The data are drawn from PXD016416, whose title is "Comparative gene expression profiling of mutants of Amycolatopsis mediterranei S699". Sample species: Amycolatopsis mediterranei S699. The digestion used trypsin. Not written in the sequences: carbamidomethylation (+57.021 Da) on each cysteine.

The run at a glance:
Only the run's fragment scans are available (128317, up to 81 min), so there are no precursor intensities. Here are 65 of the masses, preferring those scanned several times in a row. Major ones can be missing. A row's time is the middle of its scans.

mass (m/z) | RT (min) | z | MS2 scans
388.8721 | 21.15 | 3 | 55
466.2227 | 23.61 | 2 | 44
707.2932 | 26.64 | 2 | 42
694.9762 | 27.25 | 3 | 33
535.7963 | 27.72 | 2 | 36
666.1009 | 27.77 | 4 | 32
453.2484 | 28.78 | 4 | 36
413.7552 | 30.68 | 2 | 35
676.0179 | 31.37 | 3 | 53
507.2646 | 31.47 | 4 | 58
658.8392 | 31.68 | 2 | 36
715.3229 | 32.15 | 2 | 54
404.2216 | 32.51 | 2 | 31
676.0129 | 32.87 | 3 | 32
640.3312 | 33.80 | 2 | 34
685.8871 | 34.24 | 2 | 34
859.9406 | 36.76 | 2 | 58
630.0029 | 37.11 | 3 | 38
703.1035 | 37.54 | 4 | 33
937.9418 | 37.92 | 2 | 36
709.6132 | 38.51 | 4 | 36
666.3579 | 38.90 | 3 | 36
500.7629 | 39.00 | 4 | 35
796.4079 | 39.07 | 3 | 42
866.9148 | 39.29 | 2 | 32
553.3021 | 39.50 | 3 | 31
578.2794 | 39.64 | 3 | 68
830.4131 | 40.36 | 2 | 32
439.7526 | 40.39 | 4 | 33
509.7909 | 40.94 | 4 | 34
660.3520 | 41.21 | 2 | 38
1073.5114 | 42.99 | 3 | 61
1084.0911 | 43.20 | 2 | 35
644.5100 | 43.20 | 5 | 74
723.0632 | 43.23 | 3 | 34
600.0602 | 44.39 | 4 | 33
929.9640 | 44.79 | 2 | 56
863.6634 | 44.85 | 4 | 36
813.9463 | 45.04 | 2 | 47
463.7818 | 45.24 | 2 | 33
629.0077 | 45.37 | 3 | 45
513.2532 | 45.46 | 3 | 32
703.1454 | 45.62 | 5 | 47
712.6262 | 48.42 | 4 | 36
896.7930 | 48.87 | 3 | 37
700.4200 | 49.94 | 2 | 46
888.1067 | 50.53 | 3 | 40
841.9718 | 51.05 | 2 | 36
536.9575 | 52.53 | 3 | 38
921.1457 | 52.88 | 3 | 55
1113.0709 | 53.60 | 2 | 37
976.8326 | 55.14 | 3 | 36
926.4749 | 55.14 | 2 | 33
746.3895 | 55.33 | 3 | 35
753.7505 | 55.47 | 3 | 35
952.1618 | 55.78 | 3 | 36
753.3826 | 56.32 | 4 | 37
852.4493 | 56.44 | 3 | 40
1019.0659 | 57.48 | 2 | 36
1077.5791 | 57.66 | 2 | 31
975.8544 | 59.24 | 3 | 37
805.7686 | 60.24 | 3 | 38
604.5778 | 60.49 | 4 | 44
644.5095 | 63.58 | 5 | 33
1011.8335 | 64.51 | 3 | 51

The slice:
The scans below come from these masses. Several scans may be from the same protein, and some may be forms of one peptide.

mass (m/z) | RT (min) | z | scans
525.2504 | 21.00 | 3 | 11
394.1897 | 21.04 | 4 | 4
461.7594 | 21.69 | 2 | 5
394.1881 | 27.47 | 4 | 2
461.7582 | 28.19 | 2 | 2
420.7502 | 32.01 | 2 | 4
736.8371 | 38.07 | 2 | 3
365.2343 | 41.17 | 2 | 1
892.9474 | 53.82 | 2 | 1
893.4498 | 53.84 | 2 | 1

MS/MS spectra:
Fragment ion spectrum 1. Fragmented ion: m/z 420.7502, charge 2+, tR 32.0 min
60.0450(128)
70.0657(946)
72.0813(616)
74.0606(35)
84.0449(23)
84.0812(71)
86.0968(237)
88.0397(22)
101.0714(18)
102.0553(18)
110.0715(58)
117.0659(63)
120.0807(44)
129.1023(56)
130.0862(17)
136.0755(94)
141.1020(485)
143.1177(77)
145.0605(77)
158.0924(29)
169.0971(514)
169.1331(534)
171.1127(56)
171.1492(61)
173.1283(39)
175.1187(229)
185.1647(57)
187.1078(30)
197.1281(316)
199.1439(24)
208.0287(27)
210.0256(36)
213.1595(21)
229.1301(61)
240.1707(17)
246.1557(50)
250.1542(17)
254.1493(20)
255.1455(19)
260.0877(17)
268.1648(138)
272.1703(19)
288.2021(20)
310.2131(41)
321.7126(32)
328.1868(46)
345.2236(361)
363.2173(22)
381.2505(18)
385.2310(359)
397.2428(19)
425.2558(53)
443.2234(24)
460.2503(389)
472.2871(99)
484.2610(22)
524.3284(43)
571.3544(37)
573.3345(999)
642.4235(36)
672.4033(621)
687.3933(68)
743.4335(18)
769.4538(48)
Fragment assignments:
m/z 175.12: y1
m/z 246.16: y2
m/z 345.22: y3
m/z 460.25: y4
m/z 573.33: y5
m/z 672.40: y6
m/z 769.45: y7
m/z 385.23: y7++
m/z 169.10: b2
m/z 268.16: b3
m/z 381.25: b4
m/z 158.09: y1-NH3
m/z 229.13: y2-NH3
m/z 443.22: y4-NH3
m/z 250.15: b3-H2O
m/z 141.10: a2
m/z 240.17: a3
m/z 143.12: int. VA-CO
m/z 169.13: int. PV-CO
m/z 171.11: int. VA
m/z 185.16: int. VL-CO
m/z 197.13: int. PV
m/z 213.16: int. VL
m/z 310.21: int. PVL
m/z 328.19: int. VLD
m/z 70.07: immonium P
m/z 72.08: immonium V
m/z 86.10: immonium L/I
m/z 88.04: immonium D
Proposed peptide: APVLDVAR 98%
From: Haloalkane dehalogenase (RAM_00970, A0A9R0NQB9)

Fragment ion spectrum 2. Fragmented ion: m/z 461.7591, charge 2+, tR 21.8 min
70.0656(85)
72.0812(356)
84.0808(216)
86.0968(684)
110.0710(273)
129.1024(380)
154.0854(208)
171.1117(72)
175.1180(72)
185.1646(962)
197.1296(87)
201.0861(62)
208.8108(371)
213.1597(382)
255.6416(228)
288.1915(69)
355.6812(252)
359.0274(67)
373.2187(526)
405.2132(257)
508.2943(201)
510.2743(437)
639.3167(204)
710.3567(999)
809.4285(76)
Fragment assignments:
m/z 175.12: y1
m/z 373.22: y3
m/z 510.27: y4
m/z 255.64: y4++
m/z 639.32: y5
m/z 710.36: y6
m/z 355.68: y6++
m/z 809.43: y7
m/z 405.21: y7++
m/z 213.16: b2
m/z 185.16: a2
m/z 171.11: int. VA
m/z 201.09: int. AE
m/z 70.07: immonium P
m/z 72.08: immonium V
m/z 86.10: immonium L/I
m/z 110.07: immonium H
Proposed peptide: LVAEHPTR 99%
From: Haloalkane dehalogenase (RAM_00970, A0A9R0NQB9)

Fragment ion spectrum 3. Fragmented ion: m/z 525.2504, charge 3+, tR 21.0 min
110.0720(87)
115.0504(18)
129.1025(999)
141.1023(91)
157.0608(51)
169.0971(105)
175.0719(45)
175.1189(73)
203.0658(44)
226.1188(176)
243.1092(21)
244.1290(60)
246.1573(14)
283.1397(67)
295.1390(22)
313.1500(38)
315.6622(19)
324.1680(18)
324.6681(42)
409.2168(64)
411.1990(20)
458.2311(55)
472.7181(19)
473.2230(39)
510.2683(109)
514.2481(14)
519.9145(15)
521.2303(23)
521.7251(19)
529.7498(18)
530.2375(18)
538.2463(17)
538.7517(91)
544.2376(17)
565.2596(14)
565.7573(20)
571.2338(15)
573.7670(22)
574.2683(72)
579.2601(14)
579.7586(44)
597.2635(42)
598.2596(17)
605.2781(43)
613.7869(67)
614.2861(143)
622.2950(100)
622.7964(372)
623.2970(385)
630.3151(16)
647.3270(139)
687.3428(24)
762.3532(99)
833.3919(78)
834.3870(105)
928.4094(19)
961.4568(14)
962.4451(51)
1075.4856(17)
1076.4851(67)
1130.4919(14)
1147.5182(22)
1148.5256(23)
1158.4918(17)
Fragment assignments:
m/z 175.12: y1
m/z 246.16: y2
m/z 409.22: y3
m/z 510.27: y4
m/z 647.33: y5
m/z 324.17: y5++
m/z 762.35: y6
m/z 833.39: y7
m/z 961.46: y8
m/z 1075.49: y9
m/z 538.25: y9++
m/z 573.77: y10++
m/z 622.30: y11++
m/z 203.07: b2
m/z 472.72: y8-NH3++
m/z 565.26: y10-NH3++
m/z 613.79: y11-NH3++
m/z 313.15: b3-H2O
m/z 1147.52: b11-H2O
m/z 574.27: b11-H2O++
m/z 175.07: a2
m/z 283.14: int. PAN
m/z 411.20: int. PANQ
m/z 597.26: int. PANQAD
m/z 110.07: immonium H
m/z 565.76: y10-NH3++ M+1
m/z 1148.53: b11-H2O M+1
Proposed peptide: SDKPANQADHTYAR 99%
From: Haloalkane dehalogenase (RAM_00970, A0A9R0NQB9)

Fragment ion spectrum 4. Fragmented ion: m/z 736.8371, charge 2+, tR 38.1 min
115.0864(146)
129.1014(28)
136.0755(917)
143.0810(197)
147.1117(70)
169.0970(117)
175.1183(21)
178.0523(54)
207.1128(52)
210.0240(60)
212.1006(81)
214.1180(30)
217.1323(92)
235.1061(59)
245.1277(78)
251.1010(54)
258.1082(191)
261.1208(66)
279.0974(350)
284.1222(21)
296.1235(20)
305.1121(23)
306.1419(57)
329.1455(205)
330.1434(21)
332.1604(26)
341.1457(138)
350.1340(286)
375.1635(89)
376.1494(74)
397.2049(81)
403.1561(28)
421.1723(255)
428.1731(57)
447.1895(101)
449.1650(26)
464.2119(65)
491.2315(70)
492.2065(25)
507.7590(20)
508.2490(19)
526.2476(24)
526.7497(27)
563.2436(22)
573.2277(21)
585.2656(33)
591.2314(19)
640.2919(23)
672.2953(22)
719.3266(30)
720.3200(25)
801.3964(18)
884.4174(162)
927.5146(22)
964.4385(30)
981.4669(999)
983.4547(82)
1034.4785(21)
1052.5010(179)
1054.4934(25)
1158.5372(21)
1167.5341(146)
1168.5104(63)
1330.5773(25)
Fragment assignments:
m/z 147.11: y1
m/z 397.20: y3
m/z 526.25: y4
m/z 640.29: y5
m/z 884.42: y7
m/z 981.47: y8
m/z 491.23: y8++
m/z 1052.50: y9
m/z 526.75: y9++
m/z 1167.53: y10
m/z 1330.58: y11
m/z 143.08: b2
m/z 306.14: b3
m/z 421.17: b4
m/z 492.21: b5
m/z 129.10: y1-H2O
m/z 508.25: y4-H2O
m/z 719.33: y6-H2O
m/z 720.32: y6-NH3
m/z 964.44: y8-NH3
m/z 1034.48: y9-H2O
m/z 403.16: b4-H2O
m/z 115.09: a2
m/z 464.21: a5
m/z 169.10: int. AP
m/z 207.11: int. AY-CO
m/z 212.10: int. PN
m/z 217.13: int. PF-CO
m/z 235.11: int. AY
m/z 245.13: int. PF
m/z 251.10: int. SY
m/z 279.10: int. YD
m/z 284.12: int. DAP
m/z 341.15: int. PNE
m/z 350.13: int. AYD
m/z 428.17: int. PNES
m/z 585.27: int. PFPNE
m/z 672.30: int. PFPNES
m/z 136.08: immonium Y
Proposed peptide: AAYDAPFPNESYK 99%
From: Haloalkane dehalogenase (RAM_00970, A0A9R0NQB9)

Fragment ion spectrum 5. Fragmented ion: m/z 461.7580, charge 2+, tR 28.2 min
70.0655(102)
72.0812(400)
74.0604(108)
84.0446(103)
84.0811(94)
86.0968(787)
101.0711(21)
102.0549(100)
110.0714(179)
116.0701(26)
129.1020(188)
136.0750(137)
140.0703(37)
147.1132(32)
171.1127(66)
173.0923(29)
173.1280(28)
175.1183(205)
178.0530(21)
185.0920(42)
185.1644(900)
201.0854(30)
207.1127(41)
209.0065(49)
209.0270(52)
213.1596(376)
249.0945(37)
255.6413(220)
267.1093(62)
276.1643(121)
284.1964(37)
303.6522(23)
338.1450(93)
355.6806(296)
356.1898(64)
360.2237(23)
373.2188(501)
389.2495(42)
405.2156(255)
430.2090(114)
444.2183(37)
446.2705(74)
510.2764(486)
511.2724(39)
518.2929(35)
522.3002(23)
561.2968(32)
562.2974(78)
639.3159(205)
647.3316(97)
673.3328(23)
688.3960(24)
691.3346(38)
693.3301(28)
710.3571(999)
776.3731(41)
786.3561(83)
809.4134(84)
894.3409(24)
The same precursor as scan 2, but 6 min later. Recurring here: that scan's y3, y4, y4++, y5, y6, y6++, y7 and y7++.
Fragment assignments:
m/z 175.12: y1
m/z 276.16: y2
m/z 373.22: y3
m/z 510.28: y4
m/z 255.64: y4++
m/z 639.32: y5
m/z 710.36: y6
m/z 355.68: y6++
m/z 809.41: y7
m/z 405.22: y7++
m/z 213.16: b2
m/z 284.20: b3
m/z 356.19: y3-NH3
m/z 693.33: y6-NH3
m/z 185.16: a2
m/z 171.11: int. VA
m/z 173.09: int. AE-CO
m/z 201.09: int. AE
m/z 267.11: int. EH
m/z 338.15: int. AEH
m/z 70.07: immonium P
m/z 72.08: immonium V
m/z 74.06: immonium T
m/z 84.04: immonium E-H2O
m/z 86.10: immonium L/I
m/z 102.05: immonium E
m/z 110.07: immonium H
Proposed peptide: LVAEHPTR 99%
From: Haloalkane dehalogenase (RAM_00970, A0A9R0NQB9)

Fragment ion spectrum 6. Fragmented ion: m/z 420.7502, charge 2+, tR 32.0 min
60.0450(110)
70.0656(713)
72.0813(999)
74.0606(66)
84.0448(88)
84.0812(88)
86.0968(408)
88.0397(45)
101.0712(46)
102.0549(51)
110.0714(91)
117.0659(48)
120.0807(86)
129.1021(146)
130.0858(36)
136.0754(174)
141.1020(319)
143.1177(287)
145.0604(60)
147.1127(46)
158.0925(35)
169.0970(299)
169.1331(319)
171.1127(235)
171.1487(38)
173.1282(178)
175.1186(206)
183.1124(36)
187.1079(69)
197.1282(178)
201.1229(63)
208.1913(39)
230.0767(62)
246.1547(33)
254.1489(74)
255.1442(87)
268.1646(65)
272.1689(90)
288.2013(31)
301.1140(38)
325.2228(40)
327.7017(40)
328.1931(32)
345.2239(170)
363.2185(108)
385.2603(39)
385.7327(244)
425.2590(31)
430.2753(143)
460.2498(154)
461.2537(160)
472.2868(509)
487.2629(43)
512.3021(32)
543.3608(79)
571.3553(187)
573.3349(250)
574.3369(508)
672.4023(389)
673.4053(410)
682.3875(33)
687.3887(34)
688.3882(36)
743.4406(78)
The same precursor as scan 1 and at about the same time. The peaks in common include that scan's b2, b3, y1, y2, y3, y4, y5 and y6.
Fragment assignments:
m/z 175.12: y1
m/z 246.15: y2
m/z 345.22: y3
m/z 460.25: y4
m/z 573.33: y5
m/z 672.40: y6
m/z 169.10: b2
m/z 268.16: b3
m/z 158.09: y1-NH3
m/z 327.70: y6-H2O++
m/z 141.10: a2
m/z 143.12: int. VA-CO
m/z 169.13: int. PV-CO
m/z 171.11: int. VA
m/z 197.13: int. PV
m/z 70.07: immonium P
m/z 72.08: immonium V
m/z 86.10: immonium L/I
m/z 88.04: immonium D
Proposed peptide: APVLDVAR 85% / APVLDAVR 15%
More than one sequence is compatible with the scan.
From: Haloalkane dehalogenase (RAM_00970, A0A9R0NQB9)

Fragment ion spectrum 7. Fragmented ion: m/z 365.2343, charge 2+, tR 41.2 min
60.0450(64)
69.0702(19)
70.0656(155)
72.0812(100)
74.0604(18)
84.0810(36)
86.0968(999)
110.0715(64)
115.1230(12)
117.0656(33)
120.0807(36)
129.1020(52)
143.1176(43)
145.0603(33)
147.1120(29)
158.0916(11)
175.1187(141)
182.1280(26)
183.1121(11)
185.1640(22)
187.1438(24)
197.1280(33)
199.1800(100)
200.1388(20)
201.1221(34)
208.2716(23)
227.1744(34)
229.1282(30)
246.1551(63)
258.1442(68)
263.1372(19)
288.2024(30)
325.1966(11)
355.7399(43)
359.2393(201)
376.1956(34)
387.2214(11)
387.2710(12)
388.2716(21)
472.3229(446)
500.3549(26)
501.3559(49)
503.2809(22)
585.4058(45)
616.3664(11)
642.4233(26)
Fragment assignments:
m/z 175.12: y1
m/z 246.16: y2
m/z 359.24: y3
m/z 472.32: y4
m/z 585.41: y5
m/z 642.42: y6
m/z 145.06: b2
m/z 258.14: b3
m/z 158.09: y1-NH3
m/z 229.13: y2-NH3
m/z 60.05: a1
m/z 117.07: a2
m/z 199.18: int. IL-CO
m/z 227.17: int. IL
m/z 86.10: immonium L/I
Proposed peptide: SGILIAR 99%
From: Two-component system response regulator (RAM_47160, A0A9R0P7Y4)

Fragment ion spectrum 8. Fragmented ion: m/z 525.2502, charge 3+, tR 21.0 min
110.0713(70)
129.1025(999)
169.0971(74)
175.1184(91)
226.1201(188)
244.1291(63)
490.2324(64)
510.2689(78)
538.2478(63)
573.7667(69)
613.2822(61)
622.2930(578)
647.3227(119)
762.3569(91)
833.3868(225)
Same precursor as scan 3 and at about the same time. Shared peaks include that scan's y1, y4, y5, y6, y7, y9++, y10++ and y11++.
Fragment assignments:
m/z 175.12: y1
m/z 510.27: y4
m/z 647.32: y5
m/z 762.36: y6
m/z 833.39: y7
m/z 538.25: y9++
m/z 573.77: y10++
m/z 622.29: y11++
m/z 169.10: int. PA
m/z 244.13: int. DK
m/z 110.07: immonium H
Proposed peptide: SDKPANQADHTYAR 99%
From: Haloalkane dehalogenase (RAM_00970, A0A9R0NQB9)

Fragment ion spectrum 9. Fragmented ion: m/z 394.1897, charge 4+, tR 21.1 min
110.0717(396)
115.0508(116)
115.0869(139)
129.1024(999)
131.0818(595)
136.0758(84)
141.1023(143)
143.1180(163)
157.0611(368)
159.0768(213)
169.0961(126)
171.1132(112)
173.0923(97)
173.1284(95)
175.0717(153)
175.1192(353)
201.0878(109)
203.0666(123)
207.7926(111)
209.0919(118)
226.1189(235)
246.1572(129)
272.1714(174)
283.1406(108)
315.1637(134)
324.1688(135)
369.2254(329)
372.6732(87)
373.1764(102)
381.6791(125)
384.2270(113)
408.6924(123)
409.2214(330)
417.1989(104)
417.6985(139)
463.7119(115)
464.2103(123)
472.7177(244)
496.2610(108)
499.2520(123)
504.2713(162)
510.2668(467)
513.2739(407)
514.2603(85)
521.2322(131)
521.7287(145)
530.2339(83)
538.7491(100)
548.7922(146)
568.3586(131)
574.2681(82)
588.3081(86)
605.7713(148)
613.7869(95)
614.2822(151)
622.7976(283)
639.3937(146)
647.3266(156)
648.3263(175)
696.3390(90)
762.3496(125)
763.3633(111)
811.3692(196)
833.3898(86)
Same neutral mass as scan 3, in a different charge state and at about the same time. Recurring here: scan 3's y1, y2, y3, y4, y5, y5++, y6 and y7.
Fragment assignments:
m/z 175.12: y1
m/z 246.16: y2
m/z 409.22: y3
m/z 510.27: y4
m/z 647.33: y5
m/z 324.17: y5++
m/z 762.35: y6
m/z 381.68: y6++
m/z 833.39: y7
m/z 417.20: y7++
m/z 203.07: b2
m/z 499.25: b5
m/z 464.21: b9++
m/z 315.16: y5-H2O++
m/z 372.67: y6-H2O++
m/z 472.72: y8-NH3++
m/z 613.79: y11-NH3++
m/z 175.07: a2
m/z 283.14: int. PAN
m/z 110.07: immonium H
m/z 136.08: immonium Y
Proposed peptide: SDKPANQADHTYAR 99%
From: Haloalkane dehalogenase (RAM_00970, A0A9R0NQB9)

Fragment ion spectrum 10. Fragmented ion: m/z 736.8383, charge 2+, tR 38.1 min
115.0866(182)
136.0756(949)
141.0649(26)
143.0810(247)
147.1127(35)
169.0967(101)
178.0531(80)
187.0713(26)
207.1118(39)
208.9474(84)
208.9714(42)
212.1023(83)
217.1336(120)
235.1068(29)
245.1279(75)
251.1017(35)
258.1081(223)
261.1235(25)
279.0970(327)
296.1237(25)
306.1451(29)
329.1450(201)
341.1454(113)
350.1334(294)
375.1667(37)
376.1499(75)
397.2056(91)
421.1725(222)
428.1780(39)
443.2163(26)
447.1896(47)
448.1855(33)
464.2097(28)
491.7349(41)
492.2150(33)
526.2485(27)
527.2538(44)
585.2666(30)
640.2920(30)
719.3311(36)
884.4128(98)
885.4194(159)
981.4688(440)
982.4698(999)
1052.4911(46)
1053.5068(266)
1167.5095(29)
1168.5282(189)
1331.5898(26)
Same precursor as scan 4 and at about the same time. The peaks in common include that scan's y1, y3, y4, y5, y7, y8, y9 and y10.
Fragment assignments:
m/z 147.11: y1
m/z 397.21: y3
m/z 526.25: y4
m/z 640.29: y5
m/z 884.41: y7
m/z 981.47: y8
m/z 1052.49: y9
m/z 1167.51: y10
m/z 143.08: b2
m/z 306.15: b3
m/z 421.17: b4
m/z 492.22: b5
m/z 719.33: y6-H2O
m/z 115.09: a2
m/z 464.21: a5
m/z 341.15: int. PNE
m/z 350.13: int. AYD
m/z 428.18: int. PNES
m/z 447.19: int. YDAP
m/z 585.27: int. PFPNE
m/z 136.08: immonium Y
Proposed peptide: AAYDAPFPNESYK 99%
From: Haloalkane dehalogenase (RAM_00970, A0A9R0NQB9)

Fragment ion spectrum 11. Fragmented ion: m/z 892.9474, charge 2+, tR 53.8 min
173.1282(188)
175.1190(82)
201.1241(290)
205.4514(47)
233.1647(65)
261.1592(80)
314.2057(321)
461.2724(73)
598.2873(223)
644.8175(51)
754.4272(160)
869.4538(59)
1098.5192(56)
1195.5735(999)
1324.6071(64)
Fragment assignments:
m/z 175.12: y1
m/z 754.43: y6
m/z 869.45: y7
m/z 1098.52: y10
m/z 1195.57: y11
m/z 598.29: y11++
m/z 1324.61: y12
m/z 201.12: b2
m/z 314.21: b3
m/z 461.27: b4
m/z 173.13: a2
m/z 233.16: int. LF-CO
m/z 261.16: int. LF
Proposed peptide: SILFEPGGDDFYGVIR 99%
From: Glycosyl transferase (RAM_02885, A0A9R0U5Z8)

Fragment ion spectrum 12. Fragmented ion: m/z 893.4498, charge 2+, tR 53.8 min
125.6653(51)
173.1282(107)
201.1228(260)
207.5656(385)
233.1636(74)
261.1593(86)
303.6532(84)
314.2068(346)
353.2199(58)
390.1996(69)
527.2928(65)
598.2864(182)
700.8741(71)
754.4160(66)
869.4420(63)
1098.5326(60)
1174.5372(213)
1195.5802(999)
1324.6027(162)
Fragment assignments:
m/z 754.42: y6
m/z 869.44: y7
m/z 1098.53: y10
m/z 1195.58: y11
m/z 598.29: y11++
m/z 1324.60: y12
m/z 201.12: b2
m/z 314.21: b3
m/z 173.13: a2
m/z 233.16: int. LF-CO
m/z 261.16: int. LF
m/z 390.20: int. LFE
Proposed peptide: SILFEPGGDDFYGVIR with an M+1 precursor 90%
From: Glycosyl transferase (RAM_02885, A0A9R0U5Z8)

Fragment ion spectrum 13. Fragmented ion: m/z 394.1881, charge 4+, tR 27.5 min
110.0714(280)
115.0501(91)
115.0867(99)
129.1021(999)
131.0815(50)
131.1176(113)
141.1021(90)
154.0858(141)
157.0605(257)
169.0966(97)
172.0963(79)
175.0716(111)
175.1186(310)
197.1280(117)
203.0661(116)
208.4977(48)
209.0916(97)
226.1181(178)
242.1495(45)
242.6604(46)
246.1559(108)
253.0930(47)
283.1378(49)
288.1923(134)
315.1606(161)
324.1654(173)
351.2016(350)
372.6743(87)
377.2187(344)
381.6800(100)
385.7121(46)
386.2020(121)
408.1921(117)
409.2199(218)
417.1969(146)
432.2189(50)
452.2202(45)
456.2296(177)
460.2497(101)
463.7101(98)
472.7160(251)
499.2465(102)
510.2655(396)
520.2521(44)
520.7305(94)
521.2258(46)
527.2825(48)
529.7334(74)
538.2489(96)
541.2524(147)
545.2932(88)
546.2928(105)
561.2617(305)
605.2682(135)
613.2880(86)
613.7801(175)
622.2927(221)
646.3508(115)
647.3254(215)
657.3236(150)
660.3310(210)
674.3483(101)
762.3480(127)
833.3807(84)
The same neutral mass as scan 8, at another charge, but 6 min later. Shared peaks include scan 8's y1, y4, y5, y6, y7, y9++ and y11++.
Fragment assignments:
m/z 175.12: y1
m/z 246.16: y2
m/z 409.22: y3
m/z 510.27: y4
m/z 647.33: y5
m/z 324.17: y5++
m/z 762.35: y6
m/z 381.68: y6++
m/z 833.38: y7
m/z 417.20: y7++
m/z 538.25: y9++
m/z 622.29: y11++
m/z 203.07: b2
m/z 499.25: b5
m/z 613.29: b6
m/z 315.16: y5-H2O++
m/z 372.67: y6-H2O++
m/z 408.19: y7-H2O++
m/z 472.72: y8-NH3++
m/z 529.73: y9-NH3++
m/z 613.78: y11-NH3++
m/z 175.07: a2
m/z 283.14: int. PAN
m/z 110.07: immonium H
Proposed peptide: SDKPANQADHTYAR 99%
From: Haloalkane dehalogenase (RAM_00970, A0A9R0NQB9)

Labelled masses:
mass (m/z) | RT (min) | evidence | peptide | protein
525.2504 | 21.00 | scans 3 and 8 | SDKPANQADHTYAR | Haloalkane dehalogenase (A0A9R0NQB9)
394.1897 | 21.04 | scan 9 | SDKPANQADHTYAR | Haloalkane dehalogenase (A0A9R0NQB9)
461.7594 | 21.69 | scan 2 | LVAEHPTR | Haloalkane dehalogenase (A0A9R0NQB9)
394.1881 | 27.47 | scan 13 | SDKPANQADHTYAR | Haloalkane dehalogenase (A0A9R0NQB9)
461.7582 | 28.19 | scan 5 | LVAEHPTR | Haloalkane dehalogenase (A0A9R0NQB9)
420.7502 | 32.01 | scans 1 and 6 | APVLDVAR | Haloalkane dehalogenase (A0A9R0NQB9)
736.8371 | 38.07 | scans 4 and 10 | AAYDAPFPNESYK | Haloalkane dehalogenase (A0A9R0NQB9)
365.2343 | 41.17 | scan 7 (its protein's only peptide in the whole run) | SGILIAR | Two-component system response regulator (A0A9R0P7Y4) (rests on one peptide)
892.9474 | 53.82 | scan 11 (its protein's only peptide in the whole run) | SILFEPGGDDFYGVIR | Glycosyl transferase (A0A9R0U5Z8) (rests on one peptide)
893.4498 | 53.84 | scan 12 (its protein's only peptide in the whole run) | SILFEPGGDDFYGVIR with an M+1 precursor | Glycosyl transferase (A0A9R0U5Z8) (rests on one peptide)

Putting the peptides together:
- Scans 1, 2, 3, 4, 5, 6, 8, 9, 10 and 13: 4 peptides of Haloalkane dehalogenase (RAM_00970, A0A9R0NQB9). These scans cover residues 87-100, 133-140, 172-179 and 195-207 of its 301 residues.